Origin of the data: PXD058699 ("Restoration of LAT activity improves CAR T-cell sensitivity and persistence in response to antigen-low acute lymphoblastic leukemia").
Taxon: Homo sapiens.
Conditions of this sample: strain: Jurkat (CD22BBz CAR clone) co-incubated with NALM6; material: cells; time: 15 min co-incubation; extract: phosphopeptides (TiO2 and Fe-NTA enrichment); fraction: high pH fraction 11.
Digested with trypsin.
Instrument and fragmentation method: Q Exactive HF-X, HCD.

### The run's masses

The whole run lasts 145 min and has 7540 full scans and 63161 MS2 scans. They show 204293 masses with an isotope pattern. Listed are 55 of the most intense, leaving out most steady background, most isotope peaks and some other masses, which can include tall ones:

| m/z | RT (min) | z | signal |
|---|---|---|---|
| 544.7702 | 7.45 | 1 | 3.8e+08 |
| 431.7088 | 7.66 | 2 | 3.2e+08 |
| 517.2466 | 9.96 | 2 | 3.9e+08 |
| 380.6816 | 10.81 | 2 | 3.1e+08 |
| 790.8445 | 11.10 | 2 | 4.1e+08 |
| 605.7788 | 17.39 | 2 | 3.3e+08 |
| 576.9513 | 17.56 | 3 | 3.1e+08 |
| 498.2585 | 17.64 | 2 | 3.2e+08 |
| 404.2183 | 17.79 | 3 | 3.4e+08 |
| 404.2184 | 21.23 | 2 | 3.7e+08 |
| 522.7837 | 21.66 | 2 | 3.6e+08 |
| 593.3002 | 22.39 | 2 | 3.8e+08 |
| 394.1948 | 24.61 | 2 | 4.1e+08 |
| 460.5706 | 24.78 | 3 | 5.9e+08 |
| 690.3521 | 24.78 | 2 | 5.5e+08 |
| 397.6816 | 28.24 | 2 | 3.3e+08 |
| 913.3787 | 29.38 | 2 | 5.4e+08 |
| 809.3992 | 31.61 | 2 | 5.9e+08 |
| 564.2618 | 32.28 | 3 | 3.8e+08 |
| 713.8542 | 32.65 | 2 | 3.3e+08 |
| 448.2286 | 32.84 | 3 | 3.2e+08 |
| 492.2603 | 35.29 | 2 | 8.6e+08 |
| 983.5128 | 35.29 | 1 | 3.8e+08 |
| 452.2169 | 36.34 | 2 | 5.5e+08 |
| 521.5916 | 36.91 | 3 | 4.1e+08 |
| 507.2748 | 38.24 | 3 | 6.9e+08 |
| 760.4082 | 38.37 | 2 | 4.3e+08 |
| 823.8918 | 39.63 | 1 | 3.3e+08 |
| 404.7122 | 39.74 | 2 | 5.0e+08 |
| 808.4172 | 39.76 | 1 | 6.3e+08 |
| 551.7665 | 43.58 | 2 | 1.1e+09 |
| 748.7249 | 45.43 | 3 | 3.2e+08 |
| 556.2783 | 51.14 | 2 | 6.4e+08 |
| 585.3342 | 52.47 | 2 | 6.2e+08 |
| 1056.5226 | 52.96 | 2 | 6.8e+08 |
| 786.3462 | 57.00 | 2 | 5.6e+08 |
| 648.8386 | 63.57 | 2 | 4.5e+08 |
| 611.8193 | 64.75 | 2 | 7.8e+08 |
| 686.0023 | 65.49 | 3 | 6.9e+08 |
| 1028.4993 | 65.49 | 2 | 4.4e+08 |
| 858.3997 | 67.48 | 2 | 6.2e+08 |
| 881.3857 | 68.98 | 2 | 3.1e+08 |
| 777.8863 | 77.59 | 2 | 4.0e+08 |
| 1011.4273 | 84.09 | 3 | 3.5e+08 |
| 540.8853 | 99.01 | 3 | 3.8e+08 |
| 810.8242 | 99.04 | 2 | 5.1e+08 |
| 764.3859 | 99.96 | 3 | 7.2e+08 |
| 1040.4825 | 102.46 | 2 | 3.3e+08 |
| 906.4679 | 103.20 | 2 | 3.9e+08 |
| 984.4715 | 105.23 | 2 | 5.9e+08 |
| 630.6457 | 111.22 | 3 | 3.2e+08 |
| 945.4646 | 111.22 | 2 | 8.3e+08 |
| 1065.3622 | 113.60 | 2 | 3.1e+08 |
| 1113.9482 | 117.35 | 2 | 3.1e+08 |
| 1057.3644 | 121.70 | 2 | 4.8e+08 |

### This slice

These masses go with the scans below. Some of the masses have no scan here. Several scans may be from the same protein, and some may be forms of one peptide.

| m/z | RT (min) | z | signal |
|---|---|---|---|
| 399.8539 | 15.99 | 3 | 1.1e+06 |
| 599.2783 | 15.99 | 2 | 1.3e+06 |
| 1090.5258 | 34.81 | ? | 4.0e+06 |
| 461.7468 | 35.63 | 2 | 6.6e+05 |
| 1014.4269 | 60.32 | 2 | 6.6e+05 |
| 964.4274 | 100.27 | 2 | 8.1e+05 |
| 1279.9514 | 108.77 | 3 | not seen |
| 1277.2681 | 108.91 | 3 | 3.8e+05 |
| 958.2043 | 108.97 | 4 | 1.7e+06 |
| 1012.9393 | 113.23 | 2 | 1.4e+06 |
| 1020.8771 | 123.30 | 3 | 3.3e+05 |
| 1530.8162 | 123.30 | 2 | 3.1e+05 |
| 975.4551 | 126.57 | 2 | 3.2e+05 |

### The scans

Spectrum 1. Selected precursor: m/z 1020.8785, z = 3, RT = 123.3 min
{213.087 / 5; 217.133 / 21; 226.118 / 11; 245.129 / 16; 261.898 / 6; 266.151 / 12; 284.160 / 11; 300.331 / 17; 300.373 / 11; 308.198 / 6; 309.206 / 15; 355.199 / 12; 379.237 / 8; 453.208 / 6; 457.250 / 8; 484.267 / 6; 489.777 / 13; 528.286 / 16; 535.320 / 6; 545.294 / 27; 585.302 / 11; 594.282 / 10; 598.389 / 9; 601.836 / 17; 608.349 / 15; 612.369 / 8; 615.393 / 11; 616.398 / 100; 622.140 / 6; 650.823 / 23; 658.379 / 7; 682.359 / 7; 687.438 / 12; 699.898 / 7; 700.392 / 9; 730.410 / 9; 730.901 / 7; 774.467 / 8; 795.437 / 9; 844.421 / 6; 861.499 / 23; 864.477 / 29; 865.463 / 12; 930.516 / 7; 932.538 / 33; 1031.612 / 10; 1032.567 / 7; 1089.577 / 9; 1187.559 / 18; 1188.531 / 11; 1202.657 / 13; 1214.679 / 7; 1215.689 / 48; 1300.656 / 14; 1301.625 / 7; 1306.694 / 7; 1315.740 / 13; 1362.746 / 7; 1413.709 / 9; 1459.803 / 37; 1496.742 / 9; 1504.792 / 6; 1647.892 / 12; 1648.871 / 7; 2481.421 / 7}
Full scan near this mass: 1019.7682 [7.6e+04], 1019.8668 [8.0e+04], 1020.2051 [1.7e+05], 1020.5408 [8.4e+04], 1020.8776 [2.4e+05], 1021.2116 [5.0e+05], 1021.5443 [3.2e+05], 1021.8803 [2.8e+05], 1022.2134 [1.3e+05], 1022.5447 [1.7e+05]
Ion assignments: y6 at 616.398, y13 at 1215.689, y15 at 1459.803, y10 at 932.538, b9-98 at 864.477, y9 at 861.499, internal PF-28 at 217.133, b11 at 1187.559, b5 at 528.286, internal PF at 245.129, y13^2 at 608.349, y3 at 309.206, b12 at 1300.656, b12-98 at 1202.657, b13-98 at 1315.740, y7 at 687.438, internal APP at 266.151, y17 at 1647.892, internal PSVA at 355.199, internal PQ at 226.118, internal PSV at 284.160, b6 at 585.302, y11 at 1031.612, b8 at 795.437, b11-98 at 1089.577, b13 at 1413.709, b14-18 at 1496.742, y6-18 at 598.389, y15^2 at 730.410, y8 at 774.467, internal APPL at 379.237, b4 at 457.250, b7 at 682.359, y14 at 1362.746, internal PPL at 308.198
Best match: LPM(+15.99)VAGPLS(+79.97)PQLLTSPFPSVASSAPPLTGK(+4.03) - almost certain

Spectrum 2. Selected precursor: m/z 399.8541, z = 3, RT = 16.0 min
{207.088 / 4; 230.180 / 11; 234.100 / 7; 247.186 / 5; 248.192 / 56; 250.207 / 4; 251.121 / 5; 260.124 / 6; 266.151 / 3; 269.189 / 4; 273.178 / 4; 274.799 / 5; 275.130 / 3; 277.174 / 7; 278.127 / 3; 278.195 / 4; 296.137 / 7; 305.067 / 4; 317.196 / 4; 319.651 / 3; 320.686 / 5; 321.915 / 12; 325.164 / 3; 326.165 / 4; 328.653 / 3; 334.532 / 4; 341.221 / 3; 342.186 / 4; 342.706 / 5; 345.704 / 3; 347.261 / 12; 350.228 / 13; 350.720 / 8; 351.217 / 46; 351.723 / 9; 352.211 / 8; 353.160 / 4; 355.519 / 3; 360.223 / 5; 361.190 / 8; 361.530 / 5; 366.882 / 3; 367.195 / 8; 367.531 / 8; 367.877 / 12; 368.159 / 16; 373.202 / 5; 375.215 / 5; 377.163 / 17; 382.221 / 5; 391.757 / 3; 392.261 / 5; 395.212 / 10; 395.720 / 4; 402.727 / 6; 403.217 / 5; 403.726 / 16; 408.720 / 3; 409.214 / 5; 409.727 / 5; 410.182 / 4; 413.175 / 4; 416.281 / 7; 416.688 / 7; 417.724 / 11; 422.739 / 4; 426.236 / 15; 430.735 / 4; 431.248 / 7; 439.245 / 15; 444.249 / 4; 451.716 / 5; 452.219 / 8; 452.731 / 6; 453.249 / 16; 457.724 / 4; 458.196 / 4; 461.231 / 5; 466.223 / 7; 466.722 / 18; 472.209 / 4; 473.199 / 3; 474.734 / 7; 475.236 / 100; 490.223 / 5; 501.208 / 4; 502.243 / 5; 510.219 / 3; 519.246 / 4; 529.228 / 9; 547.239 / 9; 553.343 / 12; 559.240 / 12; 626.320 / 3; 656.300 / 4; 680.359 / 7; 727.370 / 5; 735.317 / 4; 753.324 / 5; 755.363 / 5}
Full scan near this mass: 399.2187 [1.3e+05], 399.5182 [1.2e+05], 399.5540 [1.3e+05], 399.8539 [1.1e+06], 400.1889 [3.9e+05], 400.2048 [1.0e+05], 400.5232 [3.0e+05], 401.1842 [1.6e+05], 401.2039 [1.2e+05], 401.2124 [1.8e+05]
Ion assignments: b8-98^2 at 377.163, y9-98^2 at 453.249, y3 at 347.261, y5-98 at 553.343, b6 at 547.239, b6-18 at 529.228, precursor-98^3 13C at 367.531, precursor-98^3 at 367.195, b3 at 296.137, y5-98^2 at 277.174, y4-98 at 416.281, y8-98^2 at 402.727, y9^2 at 502.243, y8^2 at 451.716, b8-98 at 753.324, y5^2 at 326.165, b4 at 353.160, a6 at 519.246, y2 at 250.207, b5 at 410.182, a4 at 325.164, y6-98^2 at 345.704, b3-18 at 278.127
Best match: GHTGGHHS(+79.97)PVK(+4.03) - almost certain

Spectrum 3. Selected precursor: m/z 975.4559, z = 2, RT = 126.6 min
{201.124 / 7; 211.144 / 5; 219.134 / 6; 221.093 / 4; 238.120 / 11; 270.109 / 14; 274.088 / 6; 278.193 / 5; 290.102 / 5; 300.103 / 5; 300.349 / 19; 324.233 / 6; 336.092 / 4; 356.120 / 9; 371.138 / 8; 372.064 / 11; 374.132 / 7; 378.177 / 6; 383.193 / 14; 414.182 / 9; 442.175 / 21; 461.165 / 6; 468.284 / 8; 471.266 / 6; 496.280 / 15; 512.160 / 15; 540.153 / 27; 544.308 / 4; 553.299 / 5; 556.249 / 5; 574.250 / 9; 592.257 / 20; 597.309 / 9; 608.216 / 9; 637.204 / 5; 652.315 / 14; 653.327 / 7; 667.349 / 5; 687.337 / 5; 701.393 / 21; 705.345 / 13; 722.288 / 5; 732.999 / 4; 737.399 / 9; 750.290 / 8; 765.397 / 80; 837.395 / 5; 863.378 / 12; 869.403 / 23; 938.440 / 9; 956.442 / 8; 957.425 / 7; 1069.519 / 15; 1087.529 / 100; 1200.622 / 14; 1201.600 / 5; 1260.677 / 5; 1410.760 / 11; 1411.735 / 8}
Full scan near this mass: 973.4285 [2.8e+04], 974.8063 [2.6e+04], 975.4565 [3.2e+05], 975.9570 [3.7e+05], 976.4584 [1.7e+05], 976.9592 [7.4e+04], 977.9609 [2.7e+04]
Ion assignments: y12 at 1087.529, b8-98 at 765.397, b5 at 540.153, b5-98 at 442.175, y7 at 592.257, internal PGDLL at 496.280, a5 at 512.160, y12-18 at 1069.519, y13 at 1200.622, b7-98 at 652.315, internal PGD at 270.109, internal LPGD at 383.193, y8 at 705.345, b8 at 863.378, b3 at 372.064, y15 at 1410.760, y7-18 at 574.250, b4-98 at 371.138, b7 at 750.290, y2-18 at 201.124, y2 at 219.134, b3-98 at 274.088, b13-98 at 1260.677, internal PL at 211.144, y8-18 at 687.337, b6 at 637.204, internal PGDLLG at 553.299
Best match: M(+15.99)GS(+79.97)PAPLLPGDLLGGGSDSI - highly likely

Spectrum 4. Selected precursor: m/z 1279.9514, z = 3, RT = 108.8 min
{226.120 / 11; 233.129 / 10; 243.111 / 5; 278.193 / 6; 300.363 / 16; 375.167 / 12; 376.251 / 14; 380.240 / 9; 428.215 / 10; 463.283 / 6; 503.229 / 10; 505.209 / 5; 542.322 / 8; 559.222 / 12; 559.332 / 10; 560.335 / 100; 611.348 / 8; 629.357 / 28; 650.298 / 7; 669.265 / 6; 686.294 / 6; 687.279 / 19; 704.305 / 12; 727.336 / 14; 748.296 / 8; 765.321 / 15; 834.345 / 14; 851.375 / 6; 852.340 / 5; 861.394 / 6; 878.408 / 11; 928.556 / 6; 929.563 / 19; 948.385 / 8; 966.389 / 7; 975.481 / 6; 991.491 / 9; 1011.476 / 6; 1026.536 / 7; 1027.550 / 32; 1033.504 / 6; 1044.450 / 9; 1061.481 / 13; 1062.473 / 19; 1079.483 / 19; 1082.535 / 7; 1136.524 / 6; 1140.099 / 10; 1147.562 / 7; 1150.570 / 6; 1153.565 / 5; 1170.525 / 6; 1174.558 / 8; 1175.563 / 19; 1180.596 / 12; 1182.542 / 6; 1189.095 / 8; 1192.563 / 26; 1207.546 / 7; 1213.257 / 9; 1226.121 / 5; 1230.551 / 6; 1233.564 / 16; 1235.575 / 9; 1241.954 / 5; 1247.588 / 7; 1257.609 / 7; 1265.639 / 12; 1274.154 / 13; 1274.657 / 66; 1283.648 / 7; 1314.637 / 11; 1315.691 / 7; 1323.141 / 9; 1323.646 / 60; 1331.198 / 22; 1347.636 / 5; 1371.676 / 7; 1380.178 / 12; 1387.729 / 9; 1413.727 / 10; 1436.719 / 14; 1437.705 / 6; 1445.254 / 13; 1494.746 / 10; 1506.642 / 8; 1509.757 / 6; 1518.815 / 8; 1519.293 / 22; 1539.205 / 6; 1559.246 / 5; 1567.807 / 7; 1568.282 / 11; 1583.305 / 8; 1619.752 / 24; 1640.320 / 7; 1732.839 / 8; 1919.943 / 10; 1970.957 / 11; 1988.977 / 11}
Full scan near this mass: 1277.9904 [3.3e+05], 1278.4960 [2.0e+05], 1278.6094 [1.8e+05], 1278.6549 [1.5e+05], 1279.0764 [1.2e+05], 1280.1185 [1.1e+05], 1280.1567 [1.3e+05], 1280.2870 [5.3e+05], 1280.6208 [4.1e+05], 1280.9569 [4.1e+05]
Ion assignments: y5 at 560.335, y26-98^2 at 1274.657, y26^2 at 1323.646, y9 at 1027.550, y6-98 at 629.357, b11 at 1192.563, y27-98^2 at 1331.198, b10-17 at 1062.473, b7-17 at 687.279, b10 at 1079.483, y9-98 at 929.563, internal PYNQFD at 765.321, y6 at 727.336, b8-17 at 834.345, y28^2 at 1436.719, b10-18 at 1061.481, y29-98^2 at 1445.254, b6-17 at 559.222, b7 at 704.305, y27^2 at 1380.178, y23-17^2 at 1180.596, internal PYN at 375.167, y26-18^2 at 1314.637, internal GPA at 226.120, internal PYNQ at 503.229, y12 at 1413.727, y23-98^2 at 1140.099, y28-98^2 at 1387.729, y30-98^2 at 1518.815, y5-18 at 542.322, b17 at 1732.839, b11-18 at 1174.558, b9-18 at 948.385, y23^2 at 1189.095, y14-18 at 1567.807, b9 at 966.389, y27-17^2 at 1371.676, b26-18^2 at 1247.588, internal PYNQF at 650.298, b7-18 at 686.294, y4 at 463.283, b8 at 851.375, internal NQ at 243.111, y30-17^2 at 1559.246, y25-98^2 at 1226.121, internal NQFD at 505.209
Best match: GGSPYNQFDIIPGDTLGGHTGPAGDSWLPAK(+4.03)S(+79.97)PPTNK(+4.03) - highly likely

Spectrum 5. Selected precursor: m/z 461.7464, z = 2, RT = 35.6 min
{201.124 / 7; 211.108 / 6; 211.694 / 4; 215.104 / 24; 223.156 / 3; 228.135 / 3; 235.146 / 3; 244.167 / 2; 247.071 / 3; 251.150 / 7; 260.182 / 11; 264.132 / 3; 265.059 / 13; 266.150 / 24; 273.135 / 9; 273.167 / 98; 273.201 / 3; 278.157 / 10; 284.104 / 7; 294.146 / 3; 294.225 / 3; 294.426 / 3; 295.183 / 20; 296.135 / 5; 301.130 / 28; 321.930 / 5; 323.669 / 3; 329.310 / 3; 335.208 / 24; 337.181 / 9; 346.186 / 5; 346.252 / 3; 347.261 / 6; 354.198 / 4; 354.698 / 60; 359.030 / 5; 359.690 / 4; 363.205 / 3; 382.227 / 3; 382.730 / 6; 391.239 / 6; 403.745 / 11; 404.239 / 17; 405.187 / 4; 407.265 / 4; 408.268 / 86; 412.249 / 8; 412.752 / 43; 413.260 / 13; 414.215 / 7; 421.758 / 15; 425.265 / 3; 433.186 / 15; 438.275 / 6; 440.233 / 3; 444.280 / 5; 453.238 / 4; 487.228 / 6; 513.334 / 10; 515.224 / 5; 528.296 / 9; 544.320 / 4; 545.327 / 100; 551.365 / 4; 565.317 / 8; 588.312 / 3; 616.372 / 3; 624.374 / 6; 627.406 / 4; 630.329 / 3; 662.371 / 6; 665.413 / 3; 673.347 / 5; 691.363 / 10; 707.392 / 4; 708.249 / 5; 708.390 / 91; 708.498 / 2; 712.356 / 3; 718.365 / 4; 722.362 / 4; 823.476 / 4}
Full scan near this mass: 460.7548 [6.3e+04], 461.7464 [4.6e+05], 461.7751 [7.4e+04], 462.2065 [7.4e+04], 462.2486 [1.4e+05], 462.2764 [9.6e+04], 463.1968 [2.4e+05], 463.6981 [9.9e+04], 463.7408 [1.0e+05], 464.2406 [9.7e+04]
Ion assignments: y4 at 545.327, y4^2 at 273.167, y5 at 708.390, y3 at 408.268, y5^2 at 354.698, internal YH at 301.130, b2 at 215.104, y2 at 295.183, y2-17 at 278.157, y5-17 at 691.363, internal YH-28 at 273.135, y4-17 at 528.296, internal YHL at 414.215, internal HL at 251.150, y3-17 at 391.239, a4 at 487.228, y5-17^2 at 346.186, b4 at 515.224, precursor-17^2 at 453.238, internal HL-28 at 223.156, internal LN at 228.135
Best match: DVYHLNR(+6.02) - almost certain

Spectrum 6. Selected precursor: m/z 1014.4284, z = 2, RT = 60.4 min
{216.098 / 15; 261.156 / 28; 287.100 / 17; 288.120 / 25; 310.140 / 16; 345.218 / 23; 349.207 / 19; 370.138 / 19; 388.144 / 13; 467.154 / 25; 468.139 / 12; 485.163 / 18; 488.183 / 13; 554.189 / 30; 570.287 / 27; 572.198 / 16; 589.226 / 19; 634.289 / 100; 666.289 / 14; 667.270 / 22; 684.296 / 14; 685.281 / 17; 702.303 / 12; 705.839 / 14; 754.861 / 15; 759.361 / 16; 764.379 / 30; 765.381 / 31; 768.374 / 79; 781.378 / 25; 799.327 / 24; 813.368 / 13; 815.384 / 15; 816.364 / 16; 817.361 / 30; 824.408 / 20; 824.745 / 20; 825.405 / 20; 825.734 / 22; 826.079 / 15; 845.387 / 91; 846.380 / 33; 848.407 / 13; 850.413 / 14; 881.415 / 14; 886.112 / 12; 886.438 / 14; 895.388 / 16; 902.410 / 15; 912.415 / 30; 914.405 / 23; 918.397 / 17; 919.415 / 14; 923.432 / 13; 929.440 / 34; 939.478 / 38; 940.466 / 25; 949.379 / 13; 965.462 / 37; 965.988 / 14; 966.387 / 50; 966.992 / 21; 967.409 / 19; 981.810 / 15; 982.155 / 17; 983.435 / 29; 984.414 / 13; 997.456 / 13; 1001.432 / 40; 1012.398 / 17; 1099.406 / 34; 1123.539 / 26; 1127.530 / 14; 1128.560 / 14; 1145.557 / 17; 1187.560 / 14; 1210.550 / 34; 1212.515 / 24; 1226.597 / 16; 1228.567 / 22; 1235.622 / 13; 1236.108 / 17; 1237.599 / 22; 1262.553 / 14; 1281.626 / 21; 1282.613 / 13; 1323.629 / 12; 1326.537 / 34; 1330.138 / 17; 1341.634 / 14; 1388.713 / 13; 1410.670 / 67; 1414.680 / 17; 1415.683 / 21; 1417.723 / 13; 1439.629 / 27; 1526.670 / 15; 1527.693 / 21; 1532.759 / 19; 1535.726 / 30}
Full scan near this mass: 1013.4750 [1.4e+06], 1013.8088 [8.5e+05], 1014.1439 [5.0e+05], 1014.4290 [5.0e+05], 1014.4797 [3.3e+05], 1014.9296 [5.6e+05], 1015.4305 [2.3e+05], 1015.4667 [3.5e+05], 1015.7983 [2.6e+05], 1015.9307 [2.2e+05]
Ion assignments: y5 at 634.289, y7 at 845.387, y9-98 at 1001.432, y9 at 1099.406, b9 at 929.440, y11 at 1326.537, b9-17 at 912.415, y2 at 261.156, y5-64 at 570.287, y12 at 1439.629, b8-17 at 799.327, y10 at 1212.515, y8-98 at 914.405, y11-98 at 1228.567, b4-18 at 370.138, b6 at 589.226, b5-17 at 485.163, b7-17 at 685.281, y8 at 1012.398, b3 at 287.100, b8 at 816.364, b6-17 at 572.198, y13 at 1526.670, y16-18^2 at 919.415, b7-18 at 684.296, y12-98 at 1341.634, y11-64 at 1262.553, internal NPM(+15.99)E at 488.183, b4 at 388.144, b7 at 702.303
Best match: N(+0.98)GNTNSLNLSS(+79.97)PNPM(+15.99)ENK - more likely than not or NGN(+0.98)TNSLNLSS(+79.97)PNPM(+15.99)ENK - less likely

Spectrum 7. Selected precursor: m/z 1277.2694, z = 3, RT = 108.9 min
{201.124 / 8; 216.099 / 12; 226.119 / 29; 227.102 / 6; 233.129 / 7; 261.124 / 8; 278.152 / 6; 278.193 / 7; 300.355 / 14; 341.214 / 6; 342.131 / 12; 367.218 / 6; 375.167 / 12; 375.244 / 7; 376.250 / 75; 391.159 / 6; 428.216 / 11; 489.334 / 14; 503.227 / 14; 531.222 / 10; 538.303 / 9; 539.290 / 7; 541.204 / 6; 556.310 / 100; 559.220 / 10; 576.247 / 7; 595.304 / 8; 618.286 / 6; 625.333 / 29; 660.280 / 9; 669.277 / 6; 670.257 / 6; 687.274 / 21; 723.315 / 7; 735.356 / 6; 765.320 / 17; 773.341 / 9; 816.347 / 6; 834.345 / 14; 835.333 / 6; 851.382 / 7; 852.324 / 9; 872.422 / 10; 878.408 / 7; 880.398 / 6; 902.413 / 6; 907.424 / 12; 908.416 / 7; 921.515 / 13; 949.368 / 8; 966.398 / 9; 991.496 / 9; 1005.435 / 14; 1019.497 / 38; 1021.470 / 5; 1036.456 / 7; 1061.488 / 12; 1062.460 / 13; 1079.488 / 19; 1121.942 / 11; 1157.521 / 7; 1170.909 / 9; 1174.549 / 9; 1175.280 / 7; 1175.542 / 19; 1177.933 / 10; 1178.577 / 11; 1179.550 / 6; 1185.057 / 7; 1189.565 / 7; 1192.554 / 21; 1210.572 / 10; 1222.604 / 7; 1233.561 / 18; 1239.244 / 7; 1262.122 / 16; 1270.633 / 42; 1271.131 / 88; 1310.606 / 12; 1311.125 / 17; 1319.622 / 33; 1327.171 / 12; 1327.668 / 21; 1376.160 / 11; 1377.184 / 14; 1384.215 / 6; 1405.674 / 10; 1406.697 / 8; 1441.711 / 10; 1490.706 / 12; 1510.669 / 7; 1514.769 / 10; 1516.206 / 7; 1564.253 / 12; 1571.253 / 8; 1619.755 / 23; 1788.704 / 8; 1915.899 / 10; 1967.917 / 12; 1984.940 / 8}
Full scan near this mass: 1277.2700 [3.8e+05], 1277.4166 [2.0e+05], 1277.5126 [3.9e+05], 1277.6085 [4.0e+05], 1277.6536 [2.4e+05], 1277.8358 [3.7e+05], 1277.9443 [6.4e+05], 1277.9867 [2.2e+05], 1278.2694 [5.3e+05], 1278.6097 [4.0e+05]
Relative to scan 4, this peptide measures about 8.05 Da lighter. Recurring here: scan 4's b8, b9, b10 and b11. Shifted by that mass, divided by the ion's charge: that scan's y9 to 1019.497, y12 to 1405.674, y23^2 to 1185.057, y26^2 to 1319.622, y27^2 to 1376.160.
Ion assignments: y5 at 556.310, y26-98^2 13C at 1271.131, y26-98^2 at 1270.633, y9 at 1019.497, y26^2 at 1319.622, internal GPA at 226.119, y6-98 at 625.333, y27-98^2 13C at 1327.668, b11 at 1192.554, b7-17 at 687.274, b11-17 at 1175.542, b10 at 1079.488, y24-18^2 at 1233.561, internal PYNQFD at 765.320, y26-17^2 at 1311.125, b8-17 at 834.345, internal PYNQ at 503.227, b10-17 at 1062.460, y9-98 at 921.515, b10-18 at 1061.488, y26-18^2 at 1310.606, y27-98^2 at 1327.171, internal PYN at 375.167, internal TN at 216.099, y27^2 at 1376.160, y12 at 1405.674, y30-98^2 at 1514.769, b6-17 at 559.220, b9 at 966.398, y5-18 at 538.303, b11-18 at 1174.549, internal PY at 261.124, b9-17 at 949.368, y6 at 723.315, internal PY-28 at 233.129, b8 at 851.382, y5-17 at 539.290, y23^2 at 1185.057, b6 at 576.247, internal QFD at 391.159
Best match: GGSPYNQFDIIPGDTLGGHTGPAGDSWLPAKS(+79.97)PPTNK - highly likely

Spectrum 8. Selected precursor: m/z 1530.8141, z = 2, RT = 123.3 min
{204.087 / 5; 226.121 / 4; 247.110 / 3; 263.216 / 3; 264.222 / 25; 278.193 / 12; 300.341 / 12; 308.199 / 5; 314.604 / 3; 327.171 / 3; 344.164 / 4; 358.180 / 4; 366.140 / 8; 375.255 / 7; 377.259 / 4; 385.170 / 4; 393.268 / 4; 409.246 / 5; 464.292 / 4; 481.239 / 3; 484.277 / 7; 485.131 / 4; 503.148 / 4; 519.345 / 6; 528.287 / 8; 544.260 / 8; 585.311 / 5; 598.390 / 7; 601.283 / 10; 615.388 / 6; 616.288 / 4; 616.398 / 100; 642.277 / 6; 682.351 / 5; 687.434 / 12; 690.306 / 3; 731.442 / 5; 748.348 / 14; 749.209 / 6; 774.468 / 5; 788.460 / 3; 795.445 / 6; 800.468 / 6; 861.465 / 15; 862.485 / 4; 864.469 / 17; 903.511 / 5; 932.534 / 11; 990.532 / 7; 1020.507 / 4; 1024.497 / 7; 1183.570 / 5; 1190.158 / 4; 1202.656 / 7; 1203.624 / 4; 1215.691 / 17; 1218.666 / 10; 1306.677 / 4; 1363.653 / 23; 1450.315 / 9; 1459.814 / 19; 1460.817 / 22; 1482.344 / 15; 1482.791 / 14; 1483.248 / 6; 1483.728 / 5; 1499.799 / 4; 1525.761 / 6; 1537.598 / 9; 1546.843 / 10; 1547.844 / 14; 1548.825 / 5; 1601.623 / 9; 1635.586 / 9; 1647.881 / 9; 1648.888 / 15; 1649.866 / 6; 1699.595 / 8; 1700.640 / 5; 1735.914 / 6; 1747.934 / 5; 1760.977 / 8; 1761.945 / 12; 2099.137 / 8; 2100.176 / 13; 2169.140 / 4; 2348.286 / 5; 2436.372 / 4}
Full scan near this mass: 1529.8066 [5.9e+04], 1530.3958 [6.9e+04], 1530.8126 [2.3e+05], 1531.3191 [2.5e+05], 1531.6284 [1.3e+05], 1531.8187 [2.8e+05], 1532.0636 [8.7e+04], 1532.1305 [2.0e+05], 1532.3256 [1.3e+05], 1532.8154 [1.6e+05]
Same neutral mass as scan 1, at another charge and at about the same time. Shared peaks include scan 1's b8, y6, y7, y8, y10, y13, y15 and y17.
Ion assignments: y6 at 616.398, y15 13C at 1460.817, y15 at 1459.814, y13 at 1215.691, b9-98 at 864.469, y17 13C at 1648.888, y16 13C at 1547.844, y7 at 687.434, y10 at 932.534, y16 at 1546.843, y17 at 1647.881, b5 at 528.287, y18 at 1760.977, y6-18 at 598.390, b12-98 at 1202.656, y5 at 519.345, b8 at 795.445, y8 at 774.468, b8-64 at 731.442, b17-98 at 1747.934, internal PPLT at 409.246, internal PPL at 308.199, b6 at 585.311, b3 at 358.180, internal AGP at 226.121, internal PM(+15.99)V at 344.164
Best match: LPM(+15.99)VAGPLS(+79.97)PQLLTSPFPSVASSAPPLTGK(+4.03) - almost certain

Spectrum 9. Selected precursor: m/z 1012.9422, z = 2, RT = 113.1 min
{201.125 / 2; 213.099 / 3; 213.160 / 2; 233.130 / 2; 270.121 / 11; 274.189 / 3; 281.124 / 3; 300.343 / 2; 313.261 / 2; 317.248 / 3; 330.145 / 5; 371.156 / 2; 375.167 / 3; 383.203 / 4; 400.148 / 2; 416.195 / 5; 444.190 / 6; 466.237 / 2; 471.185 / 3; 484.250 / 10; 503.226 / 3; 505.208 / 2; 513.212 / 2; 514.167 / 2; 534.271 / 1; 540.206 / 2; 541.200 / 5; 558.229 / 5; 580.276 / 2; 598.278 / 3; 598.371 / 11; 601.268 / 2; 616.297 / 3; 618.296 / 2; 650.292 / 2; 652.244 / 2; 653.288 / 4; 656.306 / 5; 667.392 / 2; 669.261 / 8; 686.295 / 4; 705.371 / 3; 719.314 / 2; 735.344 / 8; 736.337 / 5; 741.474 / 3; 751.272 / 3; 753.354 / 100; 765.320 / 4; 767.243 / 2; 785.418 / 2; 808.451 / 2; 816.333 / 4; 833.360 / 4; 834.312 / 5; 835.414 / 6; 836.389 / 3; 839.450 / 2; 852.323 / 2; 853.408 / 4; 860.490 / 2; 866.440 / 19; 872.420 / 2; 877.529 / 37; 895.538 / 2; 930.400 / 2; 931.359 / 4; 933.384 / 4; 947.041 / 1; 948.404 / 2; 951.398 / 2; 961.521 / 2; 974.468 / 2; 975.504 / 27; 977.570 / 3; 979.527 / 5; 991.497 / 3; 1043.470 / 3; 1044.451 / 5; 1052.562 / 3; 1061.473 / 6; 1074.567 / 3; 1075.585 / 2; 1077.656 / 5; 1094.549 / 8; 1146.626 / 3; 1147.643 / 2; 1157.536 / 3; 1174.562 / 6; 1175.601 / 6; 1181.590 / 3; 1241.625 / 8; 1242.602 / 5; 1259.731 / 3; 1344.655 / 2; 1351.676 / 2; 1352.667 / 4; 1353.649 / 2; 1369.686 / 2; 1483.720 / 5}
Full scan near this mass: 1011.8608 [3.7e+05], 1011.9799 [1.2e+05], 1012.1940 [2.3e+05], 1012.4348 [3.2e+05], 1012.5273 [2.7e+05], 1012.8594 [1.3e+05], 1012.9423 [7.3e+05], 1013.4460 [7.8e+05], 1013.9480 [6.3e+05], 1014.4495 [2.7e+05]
Ion assignments: y8 at 753.354, y9 at 866.440, y3 at 270.121, y5 at 484.250, y12 at 1241.625, y8-18 at 735.344, y11 at 1094.549, b5-98 at 444.190, b10-98 at 1061.473, b11-98 at 1174.562, y10 at 979.527, b6-98 at 558.229, y7 at 656.306, y14 at 1483.720, b7-98 at 686.295, y13-17 at 1352.667, b8-98 at 833.360, y4 at 383.203, internal PYNQFD at 765.320, y2 at 213.099, b4-98 at 281.124, internal PYNQ at 503.226, internal PYN at 375.167, internal NQFD at 505.208, y13 at 1369.686, y5-18 at 466.237, y13-18 at 1351.676, internal PGDT at 371.156, b7-17 at 767.243, internal PYNQF at 650.292, y10-18 at 961.521, y16^2 at 872.420
Best match: GGS(+79.97)PYNQFDIIPGDTLGGH - almost certain

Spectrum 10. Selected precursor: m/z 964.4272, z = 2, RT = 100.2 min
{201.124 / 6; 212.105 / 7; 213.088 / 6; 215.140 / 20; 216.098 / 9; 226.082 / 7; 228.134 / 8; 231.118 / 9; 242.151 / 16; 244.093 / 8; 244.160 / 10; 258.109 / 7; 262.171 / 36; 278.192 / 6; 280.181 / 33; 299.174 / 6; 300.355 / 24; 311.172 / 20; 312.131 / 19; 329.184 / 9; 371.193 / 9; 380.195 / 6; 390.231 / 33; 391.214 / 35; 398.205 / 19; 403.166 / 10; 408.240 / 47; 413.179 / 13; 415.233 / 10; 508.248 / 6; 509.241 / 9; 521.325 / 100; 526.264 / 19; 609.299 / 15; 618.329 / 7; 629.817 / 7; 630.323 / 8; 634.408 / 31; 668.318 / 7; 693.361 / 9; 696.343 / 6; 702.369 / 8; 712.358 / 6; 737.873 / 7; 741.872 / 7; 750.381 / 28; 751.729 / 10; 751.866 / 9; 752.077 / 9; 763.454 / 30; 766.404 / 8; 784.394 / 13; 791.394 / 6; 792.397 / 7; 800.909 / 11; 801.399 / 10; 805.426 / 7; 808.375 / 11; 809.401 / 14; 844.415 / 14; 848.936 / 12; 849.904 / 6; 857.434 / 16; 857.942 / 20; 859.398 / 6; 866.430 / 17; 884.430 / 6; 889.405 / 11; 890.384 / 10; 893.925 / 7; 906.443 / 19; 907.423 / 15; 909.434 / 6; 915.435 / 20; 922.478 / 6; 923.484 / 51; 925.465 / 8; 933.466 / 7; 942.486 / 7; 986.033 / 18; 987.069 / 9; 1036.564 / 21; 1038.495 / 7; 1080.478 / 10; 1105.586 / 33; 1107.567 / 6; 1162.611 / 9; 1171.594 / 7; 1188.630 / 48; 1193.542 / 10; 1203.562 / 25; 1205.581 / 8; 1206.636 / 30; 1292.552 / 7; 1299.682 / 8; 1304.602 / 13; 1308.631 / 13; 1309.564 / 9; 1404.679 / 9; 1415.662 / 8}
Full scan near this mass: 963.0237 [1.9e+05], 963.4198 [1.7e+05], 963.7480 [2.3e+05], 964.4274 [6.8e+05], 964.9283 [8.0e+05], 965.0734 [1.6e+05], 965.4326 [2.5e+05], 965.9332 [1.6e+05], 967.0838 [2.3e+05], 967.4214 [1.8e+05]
Ion assignments: y4 at 521.325, y7 at 923.484, y3 at 408.240, y2-18 at 262.171, y3-17 at 391.214, y3-18 at 390.231, y9-98 at 1105.586, y2 at 280.181, y5 at 634.408, y10-98 at 1206.636, y6 at 763.454, y9 at 1203.562, y8 at 1036.564, b2 at 215.140, precursor-98^2 at 915.435, b3-18 at 311.172, b5-98 at 526.264, b4-98 at 398.205, internal LQ at 242.151, y13-98^2 at 808.375, internal LC(+57.02)E at 403.166, internal LQE at 371.193, b3 at 329.184, b11-98 at 1309.564, internal TN at 216.098, internal QE at 258.109
Best match: LTNS(+79.97)QTS(+79.97)LC(+57.02)EILQEK(+4.03) - almost certain

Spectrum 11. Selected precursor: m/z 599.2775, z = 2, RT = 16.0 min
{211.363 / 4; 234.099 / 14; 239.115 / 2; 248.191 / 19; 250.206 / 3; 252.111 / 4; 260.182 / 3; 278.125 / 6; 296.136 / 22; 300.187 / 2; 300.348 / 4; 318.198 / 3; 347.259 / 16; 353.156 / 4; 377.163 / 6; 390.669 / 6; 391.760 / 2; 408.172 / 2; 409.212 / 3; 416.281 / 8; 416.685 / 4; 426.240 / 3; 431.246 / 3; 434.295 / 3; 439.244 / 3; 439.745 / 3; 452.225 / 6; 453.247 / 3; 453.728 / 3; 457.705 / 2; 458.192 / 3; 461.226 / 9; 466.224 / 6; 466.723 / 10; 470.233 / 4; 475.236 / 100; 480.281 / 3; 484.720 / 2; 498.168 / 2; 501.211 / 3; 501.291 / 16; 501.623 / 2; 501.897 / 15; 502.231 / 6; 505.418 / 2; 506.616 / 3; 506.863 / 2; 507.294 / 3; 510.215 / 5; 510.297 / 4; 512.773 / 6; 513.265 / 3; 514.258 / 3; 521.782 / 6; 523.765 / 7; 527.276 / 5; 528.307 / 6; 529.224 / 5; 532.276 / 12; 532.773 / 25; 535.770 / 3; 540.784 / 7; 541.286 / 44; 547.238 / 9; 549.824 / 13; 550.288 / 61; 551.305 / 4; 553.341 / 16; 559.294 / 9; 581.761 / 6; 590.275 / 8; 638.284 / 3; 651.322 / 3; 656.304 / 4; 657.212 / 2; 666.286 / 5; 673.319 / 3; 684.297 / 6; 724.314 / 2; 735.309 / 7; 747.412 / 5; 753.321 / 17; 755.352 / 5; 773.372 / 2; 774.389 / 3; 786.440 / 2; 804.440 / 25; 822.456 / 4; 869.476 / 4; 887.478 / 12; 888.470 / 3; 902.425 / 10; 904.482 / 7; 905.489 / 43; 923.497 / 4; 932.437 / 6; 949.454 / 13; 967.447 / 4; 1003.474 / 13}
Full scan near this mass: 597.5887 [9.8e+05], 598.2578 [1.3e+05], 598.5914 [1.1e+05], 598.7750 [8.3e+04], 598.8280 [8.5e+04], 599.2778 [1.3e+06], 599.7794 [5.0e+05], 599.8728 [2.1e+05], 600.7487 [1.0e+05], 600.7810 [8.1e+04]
The same neutral mass as scan 2, at another charge and at about the same time. Recurring here: that scan's b3, b4, b6, y2, y3 and y9^2.
Ion assignments: precursor-98^2 at 550.288, y9-98 at 905.489, y8-98 at 804.440, b3 at 296.136, b8-98 at 753.321, y3 at 347.259, y5-98 at 553.341, y9 at 1003.474, b10-98 at 949.454, y8 at 902.425, b6 at 547.238, y4-98 at 416.281, precursor-18^2 at 590.275, b7 at 684.297, b3-18 at 278.125, y9^2 at 502.231, b8-98^2 at 377.163, y10-98^2 at 521.782, y7-98 at 747.412, b6-18 at 529.224, b7-18 at 666.286, a7 at 656.304, internal GGH at 252.111, b4 at 353.156, y2 at 250.206, y4 at 514.258, y9-98^2 at 453.247, y5 at 651.322
Best match: GHTGGHHS(+79.97)PVK(+4.03) - almost certain

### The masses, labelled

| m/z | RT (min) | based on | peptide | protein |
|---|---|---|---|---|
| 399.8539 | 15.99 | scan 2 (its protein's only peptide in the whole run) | GHTGGHHS(+79.97)PVK(+4.03) | SCLY (rests on one peptide) |
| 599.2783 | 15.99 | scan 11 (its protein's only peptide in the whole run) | GHTGGHHS(+79.97)PVK(+4.03) | SCLY (rests on one peptide) |
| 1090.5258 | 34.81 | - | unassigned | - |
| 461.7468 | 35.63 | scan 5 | DVYHLNR(+6.02) | PATZ1 (or a close relative) |
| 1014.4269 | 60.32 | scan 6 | N(+0.98)GNTNSLNLSS(+79.97)PNPM(+15.99)ENK (uncertain) | TNRC6B |
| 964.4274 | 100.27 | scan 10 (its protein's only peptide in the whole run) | LTNS(+79.97)QTS(+79.97)LC(+57.02)EILQEK(+4.03) | ADCY9 (rests on one peptide) |
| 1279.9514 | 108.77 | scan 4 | GGSPYNQFDIIPGDTLGGHTGPAGDSWLPAK(+4.03)S(+79.97)PPTNK(+4.03) | TNRC6B |
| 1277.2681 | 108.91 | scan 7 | GGSPYNQFDIIPGDTLGGHTGPAGDSWLPAKS(+79.97)PPTNK | TNRC6B |
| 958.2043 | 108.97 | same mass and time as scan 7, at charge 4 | GGSPYNQFDIIPGDTLGGHTGPAGDSWLPAKS(+79.97)PPTNK | TNRC6B |
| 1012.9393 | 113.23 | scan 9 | GGS(+79.97)PYNQFDIIPGDTLGGH | TNRC6B |
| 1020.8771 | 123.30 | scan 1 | LPM(+15.99)VAGPLS(+79.97)PQLLTSPFPSVASSAPPLTGK(+4.03) | PATZ1 (or a close relative) |
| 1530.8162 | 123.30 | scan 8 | LPM(+15.99)VAGPLS(+79.97)PQLLTSPFPSVASSAPPLTGK(+4.03) | PATZ1 (or a close relative) |
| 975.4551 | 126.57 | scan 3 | M(+15.99)GS(+79.97)PAPLLPGDLLGGGSDSI | TNRC6B |

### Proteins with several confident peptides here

- Scans 1, 5 and 8: 2 peptides of Isoform 2 of POZ-, AT hook-, and zinc finger-containing protein 1 (PATZ1, Q9HBE1-2). These scans cover residues 235-264 and 366-372 of its 537 residues. Each could also come from a close relative.
- Scans 3, 4, 6, 7 and 9: 4 peptides of Trinucleotide repeat-containing gene 6B protein (TNRC6B, Q9UPQ9). These scans cover residues 375-392, 1430-1466 and 1814-1833 of its 1833 residues.